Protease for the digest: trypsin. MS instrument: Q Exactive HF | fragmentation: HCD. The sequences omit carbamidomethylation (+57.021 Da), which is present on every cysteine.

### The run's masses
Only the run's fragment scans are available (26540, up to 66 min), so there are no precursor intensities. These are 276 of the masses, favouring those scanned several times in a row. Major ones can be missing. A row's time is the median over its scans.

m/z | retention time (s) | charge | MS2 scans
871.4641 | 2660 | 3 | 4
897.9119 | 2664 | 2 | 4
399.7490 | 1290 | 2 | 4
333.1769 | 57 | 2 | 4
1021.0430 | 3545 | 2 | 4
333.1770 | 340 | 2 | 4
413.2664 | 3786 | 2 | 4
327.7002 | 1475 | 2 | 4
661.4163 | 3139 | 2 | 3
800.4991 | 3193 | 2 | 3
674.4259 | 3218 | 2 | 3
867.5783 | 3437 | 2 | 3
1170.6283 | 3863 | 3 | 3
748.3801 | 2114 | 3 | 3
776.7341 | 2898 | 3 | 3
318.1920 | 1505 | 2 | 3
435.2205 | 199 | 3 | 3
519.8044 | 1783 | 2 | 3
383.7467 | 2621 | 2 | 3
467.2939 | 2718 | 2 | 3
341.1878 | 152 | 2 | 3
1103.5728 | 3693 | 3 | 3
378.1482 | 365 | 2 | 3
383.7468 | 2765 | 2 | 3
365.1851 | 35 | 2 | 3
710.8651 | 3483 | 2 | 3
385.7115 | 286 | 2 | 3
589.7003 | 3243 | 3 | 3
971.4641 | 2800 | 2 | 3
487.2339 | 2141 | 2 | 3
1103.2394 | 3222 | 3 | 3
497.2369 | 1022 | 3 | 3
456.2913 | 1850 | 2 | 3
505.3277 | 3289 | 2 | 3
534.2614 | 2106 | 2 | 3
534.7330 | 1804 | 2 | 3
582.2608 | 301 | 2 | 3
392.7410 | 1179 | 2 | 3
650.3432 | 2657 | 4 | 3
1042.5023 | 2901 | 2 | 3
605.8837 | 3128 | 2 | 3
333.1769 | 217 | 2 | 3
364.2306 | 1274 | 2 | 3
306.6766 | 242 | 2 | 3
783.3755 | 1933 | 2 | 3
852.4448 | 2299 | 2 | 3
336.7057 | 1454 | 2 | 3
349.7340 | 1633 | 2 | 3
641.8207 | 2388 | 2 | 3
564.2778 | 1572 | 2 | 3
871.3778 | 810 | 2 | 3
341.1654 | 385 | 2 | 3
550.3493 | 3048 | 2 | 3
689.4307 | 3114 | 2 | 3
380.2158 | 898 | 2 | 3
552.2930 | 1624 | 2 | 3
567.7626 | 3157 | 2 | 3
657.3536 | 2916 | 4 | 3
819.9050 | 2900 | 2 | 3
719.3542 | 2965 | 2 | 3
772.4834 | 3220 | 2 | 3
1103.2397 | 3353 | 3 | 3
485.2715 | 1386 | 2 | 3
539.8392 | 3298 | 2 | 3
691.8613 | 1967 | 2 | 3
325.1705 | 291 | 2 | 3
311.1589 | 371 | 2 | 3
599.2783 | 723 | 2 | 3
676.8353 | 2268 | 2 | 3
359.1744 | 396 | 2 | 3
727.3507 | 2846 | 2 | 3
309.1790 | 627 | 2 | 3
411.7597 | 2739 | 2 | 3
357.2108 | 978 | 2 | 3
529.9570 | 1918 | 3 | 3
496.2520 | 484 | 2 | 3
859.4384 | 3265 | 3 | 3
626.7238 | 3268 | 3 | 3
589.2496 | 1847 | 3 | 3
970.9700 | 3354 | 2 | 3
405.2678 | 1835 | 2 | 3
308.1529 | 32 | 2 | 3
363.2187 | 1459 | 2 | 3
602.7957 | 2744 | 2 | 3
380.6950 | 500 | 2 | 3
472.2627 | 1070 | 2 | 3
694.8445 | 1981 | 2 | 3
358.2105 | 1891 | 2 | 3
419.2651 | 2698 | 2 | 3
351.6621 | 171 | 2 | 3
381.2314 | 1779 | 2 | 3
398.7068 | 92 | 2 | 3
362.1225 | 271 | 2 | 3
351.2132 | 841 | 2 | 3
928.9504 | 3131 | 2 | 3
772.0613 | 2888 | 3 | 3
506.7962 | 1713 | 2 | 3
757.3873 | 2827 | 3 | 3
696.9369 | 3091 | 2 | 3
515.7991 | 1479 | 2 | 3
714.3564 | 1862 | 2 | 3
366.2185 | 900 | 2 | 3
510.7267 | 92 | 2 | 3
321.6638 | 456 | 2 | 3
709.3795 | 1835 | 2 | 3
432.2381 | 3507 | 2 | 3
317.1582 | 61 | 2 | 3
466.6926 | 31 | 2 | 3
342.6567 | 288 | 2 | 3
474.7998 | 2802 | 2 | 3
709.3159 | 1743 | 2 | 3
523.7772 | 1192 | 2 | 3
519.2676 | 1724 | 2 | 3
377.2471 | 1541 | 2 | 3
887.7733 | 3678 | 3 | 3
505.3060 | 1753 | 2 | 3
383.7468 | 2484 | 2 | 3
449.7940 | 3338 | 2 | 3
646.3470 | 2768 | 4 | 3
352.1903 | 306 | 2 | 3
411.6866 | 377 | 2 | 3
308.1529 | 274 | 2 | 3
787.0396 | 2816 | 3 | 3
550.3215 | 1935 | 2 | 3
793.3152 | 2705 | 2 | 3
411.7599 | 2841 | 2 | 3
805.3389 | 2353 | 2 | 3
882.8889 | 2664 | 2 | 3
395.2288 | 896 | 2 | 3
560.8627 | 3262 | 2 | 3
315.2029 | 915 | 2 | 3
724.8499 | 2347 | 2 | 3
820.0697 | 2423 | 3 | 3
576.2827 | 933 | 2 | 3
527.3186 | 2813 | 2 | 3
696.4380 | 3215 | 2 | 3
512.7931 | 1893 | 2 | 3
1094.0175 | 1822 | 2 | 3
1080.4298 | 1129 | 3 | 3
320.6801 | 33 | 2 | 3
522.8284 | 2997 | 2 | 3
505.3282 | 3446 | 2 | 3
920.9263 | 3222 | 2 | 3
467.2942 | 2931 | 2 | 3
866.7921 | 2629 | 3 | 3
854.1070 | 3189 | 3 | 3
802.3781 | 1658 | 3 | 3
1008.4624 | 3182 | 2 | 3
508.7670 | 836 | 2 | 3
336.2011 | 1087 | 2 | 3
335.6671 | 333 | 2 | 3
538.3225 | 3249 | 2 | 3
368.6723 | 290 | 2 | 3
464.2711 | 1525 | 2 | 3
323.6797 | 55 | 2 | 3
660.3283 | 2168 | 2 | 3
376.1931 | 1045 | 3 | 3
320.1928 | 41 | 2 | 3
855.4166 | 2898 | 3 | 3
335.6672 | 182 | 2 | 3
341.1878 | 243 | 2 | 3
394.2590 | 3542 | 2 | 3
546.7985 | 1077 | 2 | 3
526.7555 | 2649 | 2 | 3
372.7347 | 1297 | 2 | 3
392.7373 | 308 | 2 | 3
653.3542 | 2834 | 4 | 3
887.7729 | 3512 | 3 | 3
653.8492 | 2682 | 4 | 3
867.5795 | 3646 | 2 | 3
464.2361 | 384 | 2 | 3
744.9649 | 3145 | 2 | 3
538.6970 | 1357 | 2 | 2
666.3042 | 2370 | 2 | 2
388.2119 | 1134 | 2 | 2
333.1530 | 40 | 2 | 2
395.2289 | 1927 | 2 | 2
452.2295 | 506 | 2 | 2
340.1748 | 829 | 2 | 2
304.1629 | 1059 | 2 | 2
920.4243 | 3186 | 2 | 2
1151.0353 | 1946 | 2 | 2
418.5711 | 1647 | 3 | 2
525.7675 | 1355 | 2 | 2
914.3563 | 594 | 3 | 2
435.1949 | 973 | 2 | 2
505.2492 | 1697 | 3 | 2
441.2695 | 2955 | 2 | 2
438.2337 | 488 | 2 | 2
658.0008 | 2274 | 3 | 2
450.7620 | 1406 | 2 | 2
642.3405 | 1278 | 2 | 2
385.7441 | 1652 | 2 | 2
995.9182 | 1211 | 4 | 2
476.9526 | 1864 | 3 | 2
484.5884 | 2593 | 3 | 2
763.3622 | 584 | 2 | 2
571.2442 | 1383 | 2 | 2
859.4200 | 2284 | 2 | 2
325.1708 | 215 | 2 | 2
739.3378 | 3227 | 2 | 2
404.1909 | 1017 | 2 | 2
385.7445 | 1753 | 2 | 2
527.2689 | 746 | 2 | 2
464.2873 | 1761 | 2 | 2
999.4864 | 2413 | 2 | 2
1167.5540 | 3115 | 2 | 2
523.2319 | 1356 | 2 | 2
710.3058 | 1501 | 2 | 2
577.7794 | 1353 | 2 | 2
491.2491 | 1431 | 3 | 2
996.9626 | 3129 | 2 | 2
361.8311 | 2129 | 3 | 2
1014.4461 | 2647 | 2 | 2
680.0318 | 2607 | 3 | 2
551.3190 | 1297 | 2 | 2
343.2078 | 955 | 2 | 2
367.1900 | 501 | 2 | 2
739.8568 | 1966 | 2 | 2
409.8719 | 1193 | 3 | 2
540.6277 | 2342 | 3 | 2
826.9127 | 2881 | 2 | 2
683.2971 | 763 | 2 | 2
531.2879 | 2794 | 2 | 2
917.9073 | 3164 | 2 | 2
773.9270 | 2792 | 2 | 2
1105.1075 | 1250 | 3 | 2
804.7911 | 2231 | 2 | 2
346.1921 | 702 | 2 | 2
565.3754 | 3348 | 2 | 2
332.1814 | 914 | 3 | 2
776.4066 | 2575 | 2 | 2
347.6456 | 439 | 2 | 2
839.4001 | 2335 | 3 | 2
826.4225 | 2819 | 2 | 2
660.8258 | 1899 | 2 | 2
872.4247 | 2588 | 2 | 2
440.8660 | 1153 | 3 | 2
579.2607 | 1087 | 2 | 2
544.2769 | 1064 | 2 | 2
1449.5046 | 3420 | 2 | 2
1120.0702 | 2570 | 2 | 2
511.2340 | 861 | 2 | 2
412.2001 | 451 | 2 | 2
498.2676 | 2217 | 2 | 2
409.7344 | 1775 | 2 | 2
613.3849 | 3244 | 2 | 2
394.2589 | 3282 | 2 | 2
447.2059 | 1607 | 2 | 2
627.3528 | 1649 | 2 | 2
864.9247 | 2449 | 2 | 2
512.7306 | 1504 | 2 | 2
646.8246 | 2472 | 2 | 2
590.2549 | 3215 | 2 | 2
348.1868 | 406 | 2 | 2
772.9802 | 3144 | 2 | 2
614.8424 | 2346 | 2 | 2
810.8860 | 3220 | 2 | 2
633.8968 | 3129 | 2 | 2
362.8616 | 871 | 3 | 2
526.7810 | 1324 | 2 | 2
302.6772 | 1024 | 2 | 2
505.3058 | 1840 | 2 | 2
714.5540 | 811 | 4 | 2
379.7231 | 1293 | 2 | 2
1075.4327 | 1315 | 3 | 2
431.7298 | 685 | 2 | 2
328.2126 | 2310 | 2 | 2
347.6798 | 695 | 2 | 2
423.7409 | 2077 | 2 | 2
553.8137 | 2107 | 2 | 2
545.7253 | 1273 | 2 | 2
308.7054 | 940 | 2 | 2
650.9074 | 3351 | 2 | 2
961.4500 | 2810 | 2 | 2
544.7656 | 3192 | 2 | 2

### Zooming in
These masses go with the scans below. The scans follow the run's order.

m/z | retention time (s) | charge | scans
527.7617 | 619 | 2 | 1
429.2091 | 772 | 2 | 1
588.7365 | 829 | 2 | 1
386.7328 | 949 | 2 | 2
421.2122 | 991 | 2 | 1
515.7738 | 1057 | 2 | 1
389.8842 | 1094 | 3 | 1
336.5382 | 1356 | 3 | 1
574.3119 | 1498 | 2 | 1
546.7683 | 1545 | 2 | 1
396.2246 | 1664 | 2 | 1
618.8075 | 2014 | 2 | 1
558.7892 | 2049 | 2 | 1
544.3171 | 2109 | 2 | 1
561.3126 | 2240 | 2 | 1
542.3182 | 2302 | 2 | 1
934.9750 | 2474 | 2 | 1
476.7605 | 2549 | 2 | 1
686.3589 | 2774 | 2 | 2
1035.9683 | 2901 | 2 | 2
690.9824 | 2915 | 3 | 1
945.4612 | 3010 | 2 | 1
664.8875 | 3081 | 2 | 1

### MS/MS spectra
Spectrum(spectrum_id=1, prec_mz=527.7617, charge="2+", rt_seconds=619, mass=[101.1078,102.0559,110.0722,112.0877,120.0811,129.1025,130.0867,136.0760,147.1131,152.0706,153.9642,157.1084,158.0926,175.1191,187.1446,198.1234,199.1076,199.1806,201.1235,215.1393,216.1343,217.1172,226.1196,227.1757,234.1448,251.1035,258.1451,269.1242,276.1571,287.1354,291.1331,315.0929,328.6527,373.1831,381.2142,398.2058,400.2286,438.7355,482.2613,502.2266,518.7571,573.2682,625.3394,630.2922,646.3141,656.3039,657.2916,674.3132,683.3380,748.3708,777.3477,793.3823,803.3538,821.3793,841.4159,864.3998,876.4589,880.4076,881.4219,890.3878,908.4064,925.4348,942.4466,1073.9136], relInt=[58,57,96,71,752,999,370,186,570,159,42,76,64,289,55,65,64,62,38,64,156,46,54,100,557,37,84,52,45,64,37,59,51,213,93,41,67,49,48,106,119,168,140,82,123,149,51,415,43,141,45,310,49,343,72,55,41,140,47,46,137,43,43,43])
Best hit: RTDEATFSK
Assignment confidence: near certain, 99%
Fragment matches:
  147.1131 y1
  234.1448 y2
  381.2142 y3
  482.2613 y4
  373.1831 b3
  502.2266 b4
  573.2682 b5
  287.1354 b5 2+
  674.3132 b6
  821.3793 b7
  908.4064 b8
  129.1025 y1-H2O
  130.0867 y1-NH3
  216.1343 y2-H2O
  217.1172 y2-NH3
  880.4076 y8-H2O
  656.3039 b6-H2O
  328.6527 b6-H2O 2+
  646.3141 a6
  793.3823 a7
  518.7571 p-H2O 2+
  101.1078 imm K
  102.0559 imm E
  112.0877 imm R-NH3
  120.0811 imm F

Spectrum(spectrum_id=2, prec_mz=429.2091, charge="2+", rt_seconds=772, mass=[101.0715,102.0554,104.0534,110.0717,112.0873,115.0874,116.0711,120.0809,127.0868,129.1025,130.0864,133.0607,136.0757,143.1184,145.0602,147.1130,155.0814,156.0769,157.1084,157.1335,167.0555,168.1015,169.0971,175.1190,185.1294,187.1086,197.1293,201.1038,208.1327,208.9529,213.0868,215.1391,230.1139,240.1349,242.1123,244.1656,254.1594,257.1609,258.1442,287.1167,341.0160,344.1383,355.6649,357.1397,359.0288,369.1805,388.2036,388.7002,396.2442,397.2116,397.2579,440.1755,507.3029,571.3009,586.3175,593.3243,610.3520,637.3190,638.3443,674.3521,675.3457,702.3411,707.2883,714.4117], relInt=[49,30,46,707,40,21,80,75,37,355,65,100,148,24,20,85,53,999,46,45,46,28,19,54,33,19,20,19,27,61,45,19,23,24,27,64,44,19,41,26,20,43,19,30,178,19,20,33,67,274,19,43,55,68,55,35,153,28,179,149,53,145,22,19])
Best hit: RPM[+15.9949]IGMH
Assignment confidence: very likely, 95%
Fragment matches:
  156.0769 y1
  287.1167 y2
  344.1383 y3
  254.1594 b2
  571.3009 b5
  702.3411 b6
  507.3029 b5-CH4SO
  638.3443 b6-CH4SO
  397.2116 p-CH4SO 2+
  104.0534 imm M
  110.0717 imm H
  112.0873 imm R-NH3

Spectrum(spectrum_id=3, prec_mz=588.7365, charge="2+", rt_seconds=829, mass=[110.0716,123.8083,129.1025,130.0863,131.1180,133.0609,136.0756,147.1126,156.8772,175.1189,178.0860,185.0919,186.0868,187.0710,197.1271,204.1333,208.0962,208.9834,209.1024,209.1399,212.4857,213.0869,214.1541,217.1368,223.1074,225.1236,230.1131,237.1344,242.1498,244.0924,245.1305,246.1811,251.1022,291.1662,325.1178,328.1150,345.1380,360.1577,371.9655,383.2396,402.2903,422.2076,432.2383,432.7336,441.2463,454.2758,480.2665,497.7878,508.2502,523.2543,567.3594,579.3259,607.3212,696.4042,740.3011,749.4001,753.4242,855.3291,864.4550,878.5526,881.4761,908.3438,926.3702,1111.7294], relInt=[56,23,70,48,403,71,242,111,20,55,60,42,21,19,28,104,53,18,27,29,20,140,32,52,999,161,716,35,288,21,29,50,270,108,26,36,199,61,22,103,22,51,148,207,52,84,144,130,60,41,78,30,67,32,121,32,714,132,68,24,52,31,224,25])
Best hit: SYADGCTMSGK
Assignment confidence: near certain, 99%
Fragment matches:
  147.1126 y1
  204.1333 y2
  291.1662 y3
  422.2076 y4
  523.2543 y5
  740.3011 y7
  855.3291 y8
  926.3702 y9
  251.1022 b2
  129.1025 y1-H2O
  130.0863 y1-NH3
  223.1074 a2
  244.0924 int ADG
  136.0756 imm Y

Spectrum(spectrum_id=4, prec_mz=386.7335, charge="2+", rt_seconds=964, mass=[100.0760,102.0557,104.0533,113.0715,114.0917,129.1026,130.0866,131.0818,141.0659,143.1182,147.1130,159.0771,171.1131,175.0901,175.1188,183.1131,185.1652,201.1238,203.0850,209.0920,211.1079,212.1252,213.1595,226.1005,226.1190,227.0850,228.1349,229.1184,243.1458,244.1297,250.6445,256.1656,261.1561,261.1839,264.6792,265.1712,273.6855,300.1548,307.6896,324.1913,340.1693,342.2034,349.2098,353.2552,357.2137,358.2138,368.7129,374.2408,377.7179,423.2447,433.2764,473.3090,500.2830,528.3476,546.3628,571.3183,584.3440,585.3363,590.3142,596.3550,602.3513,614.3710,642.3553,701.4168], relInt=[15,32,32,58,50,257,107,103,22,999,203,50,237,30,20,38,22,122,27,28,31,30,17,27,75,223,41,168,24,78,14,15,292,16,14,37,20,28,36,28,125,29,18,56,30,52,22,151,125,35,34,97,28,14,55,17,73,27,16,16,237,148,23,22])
Best hit: AVEVLNK
Assignment confidence: near certain, 99%
Fragment matches:
  147.1130 y1
  261.1561 y2
  374.2408 y3
  473.3090 y4
  602.3513 y5
  701.4168 y6
  171.1131 b2
  300.1548 b3
  129.1026 y1-H2O
  130.0866 y1-NH3
  243.1458 y2-H2O
  244.1297 y2-NH3
  357.2137 y3-NH3
  584.3440 y5-H2O
  143.1182 a2
  185.1652 int VL-CO
  201.1238 int VE-CO
  211.1079 int VE-H2O
  213.1595 int VL
  228.1349 int LN
  229.1184 int VE
  324.1913 int EVL-H2O
  342.2034 int EVL
  102.0557 imm E

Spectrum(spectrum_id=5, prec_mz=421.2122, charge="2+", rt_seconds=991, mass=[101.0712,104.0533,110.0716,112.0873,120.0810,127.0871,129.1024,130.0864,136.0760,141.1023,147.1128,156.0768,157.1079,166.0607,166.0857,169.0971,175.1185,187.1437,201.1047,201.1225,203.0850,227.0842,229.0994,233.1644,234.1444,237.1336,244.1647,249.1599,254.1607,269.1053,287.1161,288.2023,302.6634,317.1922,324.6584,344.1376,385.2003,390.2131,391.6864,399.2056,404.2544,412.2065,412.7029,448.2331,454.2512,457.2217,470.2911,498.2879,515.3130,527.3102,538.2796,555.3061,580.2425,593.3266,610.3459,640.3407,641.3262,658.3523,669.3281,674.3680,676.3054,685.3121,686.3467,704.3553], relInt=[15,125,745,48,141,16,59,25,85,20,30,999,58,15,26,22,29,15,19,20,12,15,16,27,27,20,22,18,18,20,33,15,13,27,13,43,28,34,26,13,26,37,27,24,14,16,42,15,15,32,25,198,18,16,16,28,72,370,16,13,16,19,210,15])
Against scan 2, the neutral mass is about 15.99 Da lighter. Shared peaks include scan 2's b2, y1, y2 and y3. Moved by the same mass: scan 2's b5 to 555.3061, b6 to 686.3467.
Best hit: RPMIGMH
Assignment confidence: near certain, 99%
Fragment matches:
  156.0768 y1
  287.1161 y2
  344.1376 y3
  457.2217 y4
  685.3121 y6
  254.1607 b2
  385.2003 b3
  498.2879 b4
  555.3061 b5
  686.3467 b6
  269.1053 y2-H2O
  237.1336 b2-NH3
  538.2796 b5-NH3
  470.2911 a4
  527.3102 a5
  658.3523 a6
  412.2065 p-H2O 2+
  201.1047 int PM-CO
  229.0994 int PM
  399.2056 int PMIG
  104.0533 imm M
  110.0716 imm H
  112.0873 imm R-NH3

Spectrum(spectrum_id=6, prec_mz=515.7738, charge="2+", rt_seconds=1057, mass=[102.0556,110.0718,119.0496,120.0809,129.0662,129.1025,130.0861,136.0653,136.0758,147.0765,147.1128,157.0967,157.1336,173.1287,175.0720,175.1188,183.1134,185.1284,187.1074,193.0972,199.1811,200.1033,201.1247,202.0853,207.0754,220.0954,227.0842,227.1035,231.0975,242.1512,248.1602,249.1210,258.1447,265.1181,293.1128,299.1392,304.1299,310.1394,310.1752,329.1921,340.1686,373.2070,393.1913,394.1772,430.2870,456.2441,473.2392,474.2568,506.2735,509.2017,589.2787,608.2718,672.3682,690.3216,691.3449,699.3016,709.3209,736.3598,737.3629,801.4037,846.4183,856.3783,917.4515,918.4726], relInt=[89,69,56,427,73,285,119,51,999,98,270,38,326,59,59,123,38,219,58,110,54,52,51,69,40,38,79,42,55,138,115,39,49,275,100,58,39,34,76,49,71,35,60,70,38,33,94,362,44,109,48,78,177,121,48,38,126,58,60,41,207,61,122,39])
Best hit: LAGVTDPETK
Assignment confidence: near certain, 99%
Fragment matches:
  147.1128 y1
  248.1602 y2
  474.2568 y4
  589.2787 y5
  690.3216 y6
  846.4183 y8
  917.4515 y9
  185.1284 b2
  242.1512 b3
  129.1025 y1-H2O
  130.0861 y1-NH3
  456.2441 y4-H2O
  157.1336 a2
  258.1447 int GVT
  102.0556 imm E

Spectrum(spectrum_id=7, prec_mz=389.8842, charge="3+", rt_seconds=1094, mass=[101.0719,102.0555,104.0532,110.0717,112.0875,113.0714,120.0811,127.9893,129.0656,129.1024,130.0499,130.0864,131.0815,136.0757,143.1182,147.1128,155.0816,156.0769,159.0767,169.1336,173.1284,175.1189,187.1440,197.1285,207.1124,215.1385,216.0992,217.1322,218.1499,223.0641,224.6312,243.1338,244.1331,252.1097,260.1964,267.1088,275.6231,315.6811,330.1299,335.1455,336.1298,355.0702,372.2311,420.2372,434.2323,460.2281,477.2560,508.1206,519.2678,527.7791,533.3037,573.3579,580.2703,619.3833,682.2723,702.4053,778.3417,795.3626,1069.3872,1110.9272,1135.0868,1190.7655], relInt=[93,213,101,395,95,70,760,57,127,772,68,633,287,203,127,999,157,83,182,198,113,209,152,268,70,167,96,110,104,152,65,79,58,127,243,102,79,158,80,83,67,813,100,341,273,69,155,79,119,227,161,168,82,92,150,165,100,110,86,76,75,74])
Best hit: ITNHEAELIK
Assignment confidence: near certain, 99%
Fragment matches:
  147.1128 y1
  260.1964 y2
  187.1440 y3 2+
  573.3579 y5
  702.4053 y6
  420.2372 y7 2+
  477.2560 y8 2+
  527.7791 y9 2+
  215.1385 b2
  795.3626 b7
  129.1024 y1-H2O
  130.0864 y1-NH3
  519.2678 y9-NH3 2+
  197.1285 b2-H2O
  778.3417 b7-NH3
  330.1299 int EAE
  102.0555 imm E
  110.0717 imm H

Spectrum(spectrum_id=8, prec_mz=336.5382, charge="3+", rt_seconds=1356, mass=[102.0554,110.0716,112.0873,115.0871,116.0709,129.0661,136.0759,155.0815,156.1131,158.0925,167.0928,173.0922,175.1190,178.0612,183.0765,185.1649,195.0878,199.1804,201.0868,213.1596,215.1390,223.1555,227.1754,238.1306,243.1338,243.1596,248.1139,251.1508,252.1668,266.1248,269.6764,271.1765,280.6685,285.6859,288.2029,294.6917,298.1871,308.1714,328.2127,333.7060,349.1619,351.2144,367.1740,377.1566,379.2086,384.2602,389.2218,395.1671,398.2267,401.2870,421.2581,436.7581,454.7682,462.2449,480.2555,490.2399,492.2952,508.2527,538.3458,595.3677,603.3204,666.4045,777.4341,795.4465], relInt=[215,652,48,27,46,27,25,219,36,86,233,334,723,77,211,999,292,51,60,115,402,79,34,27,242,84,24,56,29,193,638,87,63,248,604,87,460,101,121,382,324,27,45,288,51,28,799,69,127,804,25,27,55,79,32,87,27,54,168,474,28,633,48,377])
Best hit: VIEAGHILR
Assignment confidence: near certain, 99%
Fragment matches:
  175.1190 y1
  288.2029 y2
  401.2870 y3
  538.3458 y4
  269.6764 y4 2+
  595.3677 y5
  298.1871 y5 2+
  666.4045 y6
  333.7060 y6 2+
  795.4465 y7
  398.2267 y7 2+
  454.7682 y8 2+
  213.1596 b2
  158.0925 y1-NH3
  271.1765 y2-NH3
  384.2602 y3-NH3
  777.4341 y7-H2O
  389.2218 y7-H2O 2+
  185.1649 a2
  129.0661 int AG
  167.0928 int GH-CO
  173.0922 int EA-CO
  183.0765 int EA-H2O
  195.0878 int GH
  199.1804 int IL-CO
  201.0868 int EA
  215.1390 int IE-CO
  223.1555 int HI-CO
  227.1754 int IL
  243.1338 int IE
  251.1508 int HI
  266.1248 int AGH
  308.1714 int GHI
  379.2086 int AGHI
  395.1671 int EAGH
  421.2581 int GHIL
  102.0554 imm E
  110.0716 imm H
  112.0873 imm R-NH3

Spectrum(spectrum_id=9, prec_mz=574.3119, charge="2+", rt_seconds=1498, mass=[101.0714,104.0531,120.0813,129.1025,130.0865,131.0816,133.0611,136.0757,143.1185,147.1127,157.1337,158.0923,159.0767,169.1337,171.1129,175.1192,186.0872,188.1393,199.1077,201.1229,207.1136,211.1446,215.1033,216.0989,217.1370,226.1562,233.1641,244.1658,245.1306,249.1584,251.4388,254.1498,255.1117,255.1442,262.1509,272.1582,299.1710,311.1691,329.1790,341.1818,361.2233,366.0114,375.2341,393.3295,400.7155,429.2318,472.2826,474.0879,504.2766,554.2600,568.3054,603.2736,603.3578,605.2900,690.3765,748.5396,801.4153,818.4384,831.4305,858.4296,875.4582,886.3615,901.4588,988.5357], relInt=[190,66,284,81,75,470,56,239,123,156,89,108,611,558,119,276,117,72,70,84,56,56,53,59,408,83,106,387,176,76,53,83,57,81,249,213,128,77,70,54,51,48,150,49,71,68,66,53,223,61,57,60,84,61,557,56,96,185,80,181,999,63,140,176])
Best hit: SALGQSVEISR at M+1
Assignment confidence: near certain, 99%
Fragment matches:
  175.1192 y1
  262.1509 y2
  375.2341 y3
  504.2766 y4
  690.3765 y6
  818.4384 y7
  875.4582 y8
  988.5357 y9
  159.0767 b2
  272.1582 b3
  329.1790 b4
  158.0923 y1-NH3
  801.4153 y7-NH3
  400.7155 y7-H2O 2+
  858.4296 y8-NH3
  429.2318 y8-H2O 2+
  254.1498 b3-H2O
  311.1691 b4-H2O
  131.0816 a2
  244.1658 a3
  143.1185 int LG-CO
  171.1129 int LG
  186.0872 int GQ
  201.1229 int IS
  216.0989 int QS
  299.1710 int LGQ
  101.0714 imm Q

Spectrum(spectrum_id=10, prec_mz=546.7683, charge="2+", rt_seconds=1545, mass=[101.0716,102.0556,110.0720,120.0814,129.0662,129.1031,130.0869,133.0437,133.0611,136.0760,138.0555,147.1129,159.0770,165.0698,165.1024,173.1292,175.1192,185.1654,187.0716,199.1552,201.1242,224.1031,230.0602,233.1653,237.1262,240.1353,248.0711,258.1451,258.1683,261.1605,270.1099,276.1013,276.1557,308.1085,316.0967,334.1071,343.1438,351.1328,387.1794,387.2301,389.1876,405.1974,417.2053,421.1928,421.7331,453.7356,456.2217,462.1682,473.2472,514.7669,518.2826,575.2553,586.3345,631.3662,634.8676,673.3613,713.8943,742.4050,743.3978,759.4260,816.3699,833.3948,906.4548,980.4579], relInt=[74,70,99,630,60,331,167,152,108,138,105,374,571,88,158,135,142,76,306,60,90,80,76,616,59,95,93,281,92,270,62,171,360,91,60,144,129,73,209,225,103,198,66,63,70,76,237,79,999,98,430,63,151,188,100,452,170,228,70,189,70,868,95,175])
Best hit: DAM[+15.9949]QILEEK
Assignment confidence: near certain, 99%
Fragment matches:
  147.1129 y1
  276.1557 y2
  405.1974 y3
  518.2826 y4
  631.3662 y5
  759.4260 y6
  906.4548 y7
  453.7356 y7 2+
  187.0716 b2
  334.1071 b3
  462.1682 b4
  575.2553 b5
  129.1031 y1-H2O
  130.0869 y1-NH3
  258.1451 y2-H2O
  742.4050 y6-NH3
  421.7331 y7-CH4SO 2+
  270.1099 b3-CH4SO
  316.0967 b3-H2O
  159.0770 a2
  514.7669 p-CH4SO 2+
  389.1876 int M[+15.9949]QI
  101.0716 imm Q
  102.0556 imm E

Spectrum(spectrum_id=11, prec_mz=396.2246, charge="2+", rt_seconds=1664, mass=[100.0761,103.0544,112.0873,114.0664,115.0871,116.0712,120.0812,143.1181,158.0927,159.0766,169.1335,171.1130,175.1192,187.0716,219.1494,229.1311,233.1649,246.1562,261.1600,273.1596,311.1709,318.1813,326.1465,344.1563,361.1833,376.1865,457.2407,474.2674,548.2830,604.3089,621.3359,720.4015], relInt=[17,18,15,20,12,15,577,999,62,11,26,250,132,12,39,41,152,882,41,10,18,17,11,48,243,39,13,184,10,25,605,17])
Best hit: AVFLDAR
Assignment confidence: near certain, 99%
Fragment matches:
  175.1192 y1
  246.1562 y2
  361.1833 y3
  474.2674 y4
  621.3359 y5
  311.1709 y5 2+
  720.4015 y6
  171.1130 b2
  318.1813 b3
  158.0927 y1-NH3
  229.1311 y2-NH3
  344.1563 y3-NH3
  457.2407 y4-NH3
  604.3089 y5-NH3
  143.1181 a2
  159.0766 int DA-CO
  187.0716 int DA
  233.1649 int FL-CO
  261.1600 int FL
  376.1865 int FLD
  112.0873 imm R-NH3
  120.0812 imm F

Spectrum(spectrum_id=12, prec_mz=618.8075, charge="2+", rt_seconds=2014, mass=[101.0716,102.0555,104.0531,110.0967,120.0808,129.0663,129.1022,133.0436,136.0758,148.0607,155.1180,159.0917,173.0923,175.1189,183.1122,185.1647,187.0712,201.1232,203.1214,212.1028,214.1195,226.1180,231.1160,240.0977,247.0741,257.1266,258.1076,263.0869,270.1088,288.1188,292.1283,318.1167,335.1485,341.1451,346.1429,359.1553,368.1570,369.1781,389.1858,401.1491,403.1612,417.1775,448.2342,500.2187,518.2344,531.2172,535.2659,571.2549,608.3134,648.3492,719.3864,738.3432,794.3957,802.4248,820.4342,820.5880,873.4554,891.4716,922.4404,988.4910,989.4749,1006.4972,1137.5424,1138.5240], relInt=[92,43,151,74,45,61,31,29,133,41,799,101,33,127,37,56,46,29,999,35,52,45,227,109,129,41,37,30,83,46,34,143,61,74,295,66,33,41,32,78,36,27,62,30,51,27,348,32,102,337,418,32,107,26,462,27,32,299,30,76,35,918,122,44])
Best hit: VMDATAISLCR
Assignment confidence: near certain, 99%
Fragment matches:
  175.1189 y1
  335.1485 y2
  448.2342 y3
  535.2659 y4
  648.3492 y5
  719.3864 y6
  820.4342 y7
  891.4716 y8
  1006.4972 y9
  1137.5424 y10
  231.1160 b2
  346.1429 b3
  417.1775 b4
  802.4248 y7-H2O
  873.4554 y8-H2O
  988.4910 y9-H2O
  989.4749 y9-NH3
  500.2187 b5-H2O
  571.2549 b6-H2O
  203.1214 a2
  389.1858 a4
  173.0923 int AT
  183.1122 int IS-H2O
  187.0712 int DA
  201.1232 int IS
  247.0741 int MD
  270.1088 int DAT-H2O
  288.1188 int DAT
  359.1553 int DATA
  104.0531 imm M
  133.0436 imm C(cam)

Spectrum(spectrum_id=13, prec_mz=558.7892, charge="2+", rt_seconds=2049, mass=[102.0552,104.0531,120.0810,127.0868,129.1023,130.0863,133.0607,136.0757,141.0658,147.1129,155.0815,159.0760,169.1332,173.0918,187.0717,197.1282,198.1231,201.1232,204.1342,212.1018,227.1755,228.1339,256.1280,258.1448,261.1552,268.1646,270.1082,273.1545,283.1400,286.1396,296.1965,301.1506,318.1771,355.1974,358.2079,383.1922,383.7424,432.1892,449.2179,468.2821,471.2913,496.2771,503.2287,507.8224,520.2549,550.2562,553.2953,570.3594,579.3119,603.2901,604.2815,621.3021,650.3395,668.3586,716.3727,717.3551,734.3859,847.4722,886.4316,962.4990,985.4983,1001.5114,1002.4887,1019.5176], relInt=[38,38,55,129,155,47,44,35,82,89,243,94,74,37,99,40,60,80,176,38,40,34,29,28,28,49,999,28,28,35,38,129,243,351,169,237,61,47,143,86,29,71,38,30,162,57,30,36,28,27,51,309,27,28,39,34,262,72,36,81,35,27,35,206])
Best hit: PGDILTAMNGK
Assignment confidence: near certain, 99%
Fragment matches:
  147.1129 y1
  204.1342 y2
  318.1771 y3
  449.2179 y4
  520.2549 y5
  621.3021 y6
  734.3859 y7
  847.4722 y8
  962.4990 y9
  1019.5176 y10
  155.0815 b2
  270.1082 b3
  383.1922 b4
  496.2771 b5
  668.3586 b7
  129.1023 y1-H2O
  130.0863 y1-NH3
  301.1506 y3-NH3
  432.1892 y4-NH3
  503.2287 y5-NH3
  603.2901 y6-H2O
  604.2815 y6-NH3
  716.3727 y7-H2O
  717.3551 y7-NH3
  1001.5114 y10-H2O
  1002.4887 y10-NH3
  579.3119 b6-H2O
  127.0868 a2
  355.1974 a4
  468.2821 a5
  173.0918 int TA
  227.1755 int IL
  286.1396 int GDI
  104.0531 imm M

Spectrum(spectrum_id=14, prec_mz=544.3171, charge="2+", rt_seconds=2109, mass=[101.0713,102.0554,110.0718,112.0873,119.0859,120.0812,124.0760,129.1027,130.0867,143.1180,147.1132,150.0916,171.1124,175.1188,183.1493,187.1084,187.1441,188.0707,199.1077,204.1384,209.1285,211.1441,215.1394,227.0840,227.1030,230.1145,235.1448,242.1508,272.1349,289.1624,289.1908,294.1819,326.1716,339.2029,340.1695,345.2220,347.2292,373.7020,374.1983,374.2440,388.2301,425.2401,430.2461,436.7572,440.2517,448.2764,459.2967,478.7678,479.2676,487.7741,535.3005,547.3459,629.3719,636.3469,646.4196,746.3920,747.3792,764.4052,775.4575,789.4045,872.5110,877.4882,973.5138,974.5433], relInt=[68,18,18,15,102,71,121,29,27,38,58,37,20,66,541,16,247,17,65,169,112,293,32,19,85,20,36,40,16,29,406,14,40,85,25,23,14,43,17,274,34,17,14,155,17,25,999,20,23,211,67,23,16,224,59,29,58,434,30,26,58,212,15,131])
Best hit: IPIQTFVNR
Assignment confidence: near certain, 99%
Fragment matches:
  175.1188 y1
  289.1624 y2
  388.2301 y3
  535.3005 y4
  636.3469 y5
  764.4052 y6
  877.4882 y7
  974.5433 y8
  487.7741 y8 2+
  211.1441 b2
  272.1349 y2-NH3
  746.3920 y6-H2O
  747.3792 y6-NH3
  373.7020 y6-H2O 2+
  430.2461 y7-H2O 2+
  478.7678 y8-H2O 2+
  183.1493 a2
  230.1145 int QT
  242.1508 int IQ
  339.2029 int PIQ
  440.2517 int PIQT
  101.0713 imm Q
  112.0873 imm R-NH3
  120.0812 imm F
  479.2676 y8-H2O 2+ iso1

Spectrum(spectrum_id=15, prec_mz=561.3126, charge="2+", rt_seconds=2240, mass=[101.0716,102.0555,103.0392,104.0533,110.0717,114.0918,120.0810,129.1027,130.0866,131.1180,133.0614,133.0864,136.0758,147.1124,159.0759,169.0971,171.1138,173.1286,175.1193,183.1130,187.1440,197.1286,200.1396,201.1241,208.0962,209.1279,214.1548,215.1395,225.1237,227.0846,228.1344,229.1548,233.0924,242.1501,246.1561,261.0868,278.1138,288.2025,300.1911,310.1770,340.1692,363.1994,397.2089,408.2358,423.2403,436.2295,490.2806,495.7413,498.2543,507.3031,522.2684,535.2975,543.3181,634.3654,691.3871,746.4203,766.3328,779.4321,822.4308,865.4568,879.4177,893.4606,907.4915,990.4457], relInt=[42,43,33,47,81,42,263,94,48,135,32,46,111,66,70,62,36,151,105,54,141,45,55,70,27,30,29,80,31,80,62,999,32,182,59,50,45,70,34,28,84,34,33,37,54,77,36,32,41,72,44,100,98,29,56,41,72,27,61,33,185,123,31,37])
Best hit: LGQHVVGMAPL
Assignment confidence: near certain, 99%
Fragment matches:
  229.1548 y2
  300.1911 y3
  171.1138 b2
  436.2295 b4
  535.2975 b5
  634.3654 b6
  691.3871 b7
  822.4308 b8
  893.4606 b9
  114.0918 y1-H2O
  408.2358 a4
  507.3031 a5
  101.0716 imm Q
  104.0533 imm M
  110.0717 imm H

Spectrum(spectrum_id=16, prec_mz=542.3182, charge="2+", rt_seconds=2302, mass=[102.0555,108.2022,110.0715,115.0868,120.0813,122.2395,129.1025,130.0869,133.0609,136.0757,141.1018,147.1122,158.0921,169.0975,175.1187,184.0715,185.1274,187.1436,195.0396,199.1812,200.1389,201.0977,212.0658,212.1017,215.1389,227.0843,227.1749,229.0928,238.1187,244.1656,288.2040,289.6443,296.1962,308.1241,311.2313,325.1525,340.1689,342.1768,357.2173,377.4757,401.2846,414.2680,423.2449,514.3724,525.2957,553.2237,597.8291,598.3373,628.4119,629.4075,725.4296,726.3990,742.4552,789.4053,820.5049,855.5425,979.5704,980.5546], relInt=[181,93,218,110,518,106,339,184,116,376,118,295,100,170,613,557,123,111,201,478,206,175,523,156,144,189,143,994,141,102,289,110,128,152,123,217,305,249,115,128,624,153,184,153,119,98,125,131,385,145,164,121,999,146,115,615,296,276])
Best hit: NNLNNILLR
Assignment confidence: near certain, 99%
Fragment matches:
  175.1187 y1
  288.2040 y2
  401.2846 y3
  514.3724 y4
  628.4119 y5
  742.4552 y6
  855.5425 y7
  229.0928 b2
  342.1768 b3
  158.0921 y1-NH3
  725.4296 y6-NH3
  212.0658 b2-NH3
  325.1525 b3-NH3
  201.0977 a2
  199.1812 int IL-CO
  227.1749 int IL

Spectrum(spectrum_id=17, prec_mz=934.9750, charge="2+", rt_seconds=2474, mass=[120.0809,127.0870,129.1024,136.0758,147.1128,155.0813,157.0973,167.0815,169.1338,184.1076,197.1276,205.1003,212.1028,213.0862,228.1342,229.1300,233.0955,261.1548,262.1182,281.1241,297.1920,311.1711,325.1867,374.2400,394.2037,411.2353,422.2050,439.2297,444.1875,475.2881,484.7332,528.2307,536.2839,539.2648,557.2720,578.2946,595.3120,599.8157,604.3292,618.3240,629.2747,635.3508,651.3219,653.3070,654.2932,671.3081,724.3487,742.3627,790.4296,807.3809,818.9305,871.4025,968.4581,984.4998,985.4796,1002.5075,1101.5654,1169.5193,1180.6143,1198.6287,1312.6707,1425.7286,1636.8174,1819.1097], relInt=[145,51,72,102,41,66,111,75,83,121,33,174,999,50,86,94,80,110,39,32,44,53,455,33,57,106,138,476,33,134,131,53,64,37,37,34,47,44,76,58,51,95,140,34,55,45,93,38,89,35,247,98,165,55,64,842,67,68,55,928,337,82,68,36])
Best hit: TMPNLNPVPDSVETLNK
Assignment confidence: near certain, 99%
Fragment matches:
  147.1128 y1
  261.1548 y2
  374.2400 y3
  475.2881 y4
  604.3292 y5
  790.4296 y7
  1002.5075 y9
  1101.5654 y10
  1198.6287 y11
  599.8157 y11 2+
  1312.6707 y12
  818.9305 y15 2+
  233.0955 b2
  444.1875 b4
  557.2720 b5
  671.3081 b6
  129.1024 y1-H2O
  984.4998 y9-H2O
  985.4796 y9-NH3
  1180.6143 y11-H2O
  539.2648 b5-H2O
  653.3070 b6-H2O
  654.2932 b6-NH3
  205.1003 a2
  169.1338 int PV-CO
  184.1076 int PN-CO
  197.1276 int PV
  212.1028 int PN
  213.0862 int PD
  228.1342 int NL
  311.1711 int NPV
  325.1867 int PNL
  439.2297 int PNLN
  528.2307 int PDSVE
  536.2839 int PNLNP
  629.2747 int PDSVET
  635.3508 int PNLNPV

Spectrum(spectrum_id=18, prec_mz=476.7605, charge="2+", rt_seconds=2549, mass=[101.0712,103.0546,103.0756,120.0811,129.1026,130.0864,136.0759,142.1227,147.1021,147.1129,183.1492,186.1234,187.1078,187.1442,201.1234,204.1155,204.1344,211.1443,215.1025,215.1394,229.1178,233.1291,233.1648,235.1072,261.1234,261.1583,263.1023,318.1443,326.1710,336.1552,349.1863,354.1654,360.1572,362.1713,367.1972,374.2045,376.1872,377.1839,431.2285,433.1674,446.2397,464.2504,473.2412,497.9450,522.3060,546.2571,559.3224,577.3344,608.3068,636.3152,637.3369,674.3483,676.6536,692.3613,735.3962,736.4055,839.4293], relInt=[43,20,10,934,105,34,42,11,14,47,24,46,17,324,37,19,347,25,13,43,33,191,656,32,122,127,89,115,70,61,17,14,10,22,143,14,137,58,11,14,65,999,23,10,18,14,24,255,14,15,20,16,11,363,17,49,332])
Best hit: IFDLPYGK
Assignment confidence: near certain, 99%
Fragment matches:
  147.1129 y1
  204.1344 y2
  367.1972 y3
  464.2504 y4
  577.3344 y5
  692.3613 y6
  839.4293 y7
  261.1583 b2
  376.1872 b3
  129.1026 y1-H2O
  130.0864 y1-NH3
  186.1234 y2-H2O
  187.1078 y2-NH3
  349.1863 y3-H2O
  446.2397 y4-H2O
  674.3483 y6-H2O
  233.1648 a2
  183.1492 int LP-CO
  201.1234 int DL-CO
  211.1443 int LP
  229.1178 int DL
  233.1291 int PY-CO
  235.1072 int FD-CO
  261.1234 int PY
  263.1023 int FD
  318.1443 int PYG
  326.1710 int DLP
  374.2045 int LPY
  431.2285 int LPYG
  473.2412 int FDLP
  120.0811 imm F
  136.0759 imm Y

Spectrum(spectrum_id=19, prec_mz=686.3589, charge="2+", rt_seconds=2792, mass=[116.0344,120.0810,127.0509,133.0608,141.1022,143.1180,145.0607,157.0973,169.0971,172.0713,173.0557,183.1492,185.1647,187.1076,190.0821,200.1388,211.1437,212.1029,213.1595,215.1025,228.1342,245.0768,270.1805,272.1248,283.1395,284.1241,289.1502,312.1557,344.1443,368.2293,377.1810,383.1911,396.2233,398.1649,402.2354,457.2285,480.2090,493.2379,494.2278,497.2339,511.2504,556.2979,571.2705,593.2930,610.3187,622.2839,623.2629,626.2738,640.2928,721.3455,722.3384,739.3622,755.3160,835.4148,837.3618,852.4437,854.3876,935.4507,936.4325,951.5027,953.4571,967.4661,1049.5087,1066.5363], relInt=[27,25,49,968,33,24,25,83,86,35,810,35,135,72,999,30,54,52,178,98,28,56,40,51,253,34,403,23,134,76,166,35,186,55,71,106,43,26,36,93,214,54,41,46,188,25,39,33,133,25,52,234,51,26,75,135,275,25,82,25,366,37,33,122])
Best hit: not identified

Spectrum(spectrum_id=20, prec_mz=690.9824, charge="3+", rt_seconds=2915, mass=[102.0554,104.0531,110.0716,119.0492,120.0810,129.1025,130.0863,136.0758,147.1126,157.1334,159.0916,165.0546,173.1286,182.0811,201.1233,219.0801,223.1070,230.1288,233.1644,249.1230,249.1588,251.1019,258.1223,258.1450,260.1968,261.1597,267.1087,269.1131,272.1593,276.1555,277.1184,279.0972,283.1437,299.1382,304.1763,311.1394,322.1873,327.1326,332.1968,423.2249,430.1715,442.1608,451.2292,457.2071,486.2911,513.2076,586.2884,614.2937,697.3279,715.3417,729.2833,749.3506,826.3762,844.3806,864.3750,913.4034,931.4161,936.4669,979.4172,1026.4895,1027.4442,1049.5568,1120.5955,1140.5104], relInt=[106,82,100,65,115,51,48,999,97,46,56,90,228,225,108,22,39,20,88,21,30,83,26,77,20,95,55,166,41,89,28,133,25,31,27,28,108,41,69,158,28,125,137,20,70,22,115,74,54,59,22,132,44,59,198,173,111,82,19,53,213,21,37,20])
Best hit: AIHEYTESLYDYYFEK
Assignment confidence: near certain, 99%
Fragment matches:
  147.1126 y1
  276.1555 y2
  423.2249 y3
  586.2884 y4
  749.3506 y5
  864.3750 y6
  1027.4442 y7
  322.1873 b3
  451.2292 b4
  614.2937 b5
  715.3417 b6
  844.3806 b7
  931.4161 b8
  129.1025 y1-H2O
  130.0863 y1-NH3
  258.1450 y2-H2O
  304.1763 b3-H2O
  697.3279 b6-H2O
  826.3762 b7-H2O
  913.4034 b8-H2O
  457.2071 b8-H2O 2+
  1026.4895 b9-H2O
  157.1334 a2
  173.1286 int SL-CO
  201.1233 int SL
  249.1230 int FE-CO
  251.1019 int YD-CO
  267.1087 int HE
  277.1184 int FE
  279.0972 int YD
  283.1437 int YF-CO
  299.1382 int YY-CO
  311.1394 int YF
  327.1326 int YY
  430.1715 int HEY
  442.1608 int YDY
  102.0554 imm E
  110.0716 imm H
  120.0810 imm F
  136.0758 imm Y

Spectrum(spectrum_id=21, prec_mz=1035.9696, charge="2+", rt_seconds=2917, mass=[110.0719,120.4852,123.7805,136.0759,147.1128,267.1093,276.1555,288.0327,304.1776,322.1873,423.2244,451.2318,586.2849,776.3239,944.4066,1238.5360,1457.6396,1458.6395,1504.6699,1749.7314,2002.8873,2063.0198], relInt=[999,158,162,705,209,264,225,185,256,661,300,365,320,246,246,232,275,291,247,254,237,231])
Same neutral mass as scan 20, at another charge and at about the same time. The peaks in common include scan 20's b3, b4, y1, y2, y3 and y4.
Best hit: AIHEYTESLYDYYFEK
Assignment confidence: very likely, 90%
Fragment matches:
  147.1128 y1
  276.1555 y2
  423.2244 y3
  586.2849 y4
  1457.6396 y11
  1749.7314 y13
  322.1873 b3
  451.2318 b4
  304.1776 b3-H2O
  267.1093 int HE
  110.0719 imm H
  136.0759 imm Y
  1458.6395 y11 iso1

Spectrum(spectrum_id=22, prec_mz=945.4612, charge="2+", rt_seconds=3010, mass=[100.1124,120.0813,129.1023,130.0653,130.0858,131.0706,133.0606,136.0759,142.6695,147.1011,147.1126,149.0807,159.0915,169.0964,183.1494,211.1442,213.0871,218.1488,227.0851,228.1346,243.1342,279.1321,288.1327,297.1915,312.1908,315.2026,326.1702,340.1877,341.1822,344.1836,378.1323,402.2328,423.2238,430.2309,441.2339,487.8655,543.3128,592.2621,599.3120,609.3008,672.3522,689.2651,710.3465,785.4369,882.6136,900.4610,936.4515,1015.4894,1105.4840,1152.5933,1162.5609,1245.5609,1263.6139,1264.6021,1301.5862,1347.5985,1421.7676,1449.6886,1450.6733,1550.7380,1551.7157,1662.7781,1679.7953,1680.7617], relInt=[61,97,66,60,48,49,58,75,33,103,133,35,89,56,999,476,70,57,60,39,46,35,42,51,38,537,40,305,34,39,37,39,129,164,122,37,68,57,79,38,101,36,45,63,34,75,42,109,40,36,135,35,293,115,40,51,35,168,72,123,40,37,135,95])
Best hit: PIETWTFDDIEIDPAK
Assignment confidence: near certain, 99%
Fragment matches:
  147.1126 y1
  218.1488 y2
  315.2026 y3
  430.2309 y4
  543.3128 y5
  672.3522 y6
  785.4369 y7
  900.4610 y8
  1015.4894 y9
  1162.5609 y10
  1263.6139 y11
  1449.6886 y12
  1550.7380 y13
  1679.7953 y14
  211.1442 b2
  340.1877 b3
  441.2339 b4
  1105.4840 b9
  1347.5985 b11
  129.1023 y1-H2O
  130.0858 y1-NH3
  297.1915 y3-H2O
  1662.7781 y14-NH3
  423.2238 b4-H2O
  609.3008 b5-H2O
  710.3465 b6-H2O
  183.1494 a2
  312.1908 a3
  936.4515 p-H2O 2+
  169.0964 int PA
  213.0871 int DP
  243.1342 int IE
  288.1327 int TW
  326.1702 int IDP
  344.1836 int IET
  378.1323 int FDD
  120.0813 imm F
  159.0915 imm W

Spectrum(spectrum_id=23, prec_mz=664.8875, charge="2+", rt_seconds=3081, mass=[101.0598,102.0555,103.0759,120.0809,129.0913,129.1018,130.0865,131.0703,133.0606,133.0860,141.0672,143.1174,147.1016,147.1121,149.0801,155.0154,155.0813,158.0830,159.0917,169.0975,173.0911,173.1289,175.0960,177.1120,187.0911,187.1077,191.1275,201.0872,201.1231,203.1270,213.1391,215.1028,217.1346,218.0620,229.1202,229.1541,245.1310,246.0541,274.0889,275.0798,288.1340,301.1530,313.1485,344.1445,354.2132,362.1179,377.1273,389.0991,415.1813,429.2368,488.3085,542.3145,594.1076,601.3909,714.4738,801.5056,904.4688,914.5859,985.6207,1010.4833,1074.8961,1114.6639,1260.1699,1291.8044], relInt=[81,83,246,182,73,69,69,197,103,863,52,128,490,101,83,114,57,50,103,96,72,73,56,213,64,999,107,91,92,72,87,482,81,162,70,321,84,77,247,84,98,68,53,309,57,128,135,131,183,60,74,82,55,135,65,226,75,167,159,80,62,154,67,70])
Best hit: DVEALSIIDLIK
Assignment confidence: near certain, 99%
Fragment matches:
  147.1121 y1
  488.3085 y4
  601.3909 y5
  714.4738 y6
  801.5056 y7
  914.5859 y8
  985.6207 y9
  1114.6639 y10
  215.1028 b2
  344.1445 b3
  415.1813 b4
  129.1018 y1-H2O
  130.0865 y1-NH3
  187.1077 a2
  102.0555 imm E

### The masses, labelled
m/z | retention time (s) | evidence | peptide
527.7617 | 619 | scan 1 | RTDEATFSK
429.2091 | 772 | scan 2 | RPM[+15.9949]IGMH
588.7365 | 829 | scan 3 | SYADGCTMSGK
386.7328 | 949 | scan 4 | AVEVLNK
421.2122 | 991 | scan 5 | RPMIGMH
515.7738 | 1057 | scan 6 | LAGVTDPETK
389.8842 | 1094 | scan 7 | ITNHEAELIK
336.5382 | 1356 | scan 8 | VIEAGHILR
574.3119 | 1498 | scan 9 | SALGQSVEISR at M+1
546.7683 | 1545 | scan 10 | DAM[+15.9949]QILEEK
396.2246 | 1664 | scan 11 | AVFLDAR
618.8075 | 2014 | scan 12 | VMDATAISLCR
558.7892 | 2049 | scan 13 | PGDILTAMNGK
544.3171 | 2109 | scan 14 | IPIQTFVNR
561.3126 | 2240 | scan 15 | LGQHVVGMAPL
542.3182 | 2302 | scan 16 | NNLNNILLR
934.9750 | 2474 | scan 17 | TMPNLNPVPDSVETLNK
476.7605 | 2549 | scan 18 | IFDLPYGK
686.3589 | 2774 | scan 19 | unknown
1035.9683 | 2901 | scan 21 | AIHEYTESLYDYYFEK
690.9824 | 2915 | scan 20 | AIHEYTESLYDYYFEK
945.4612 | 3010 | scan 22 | PIETWTFDDIEIDPAK
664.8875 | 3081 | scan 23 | DVEALSIIDLIK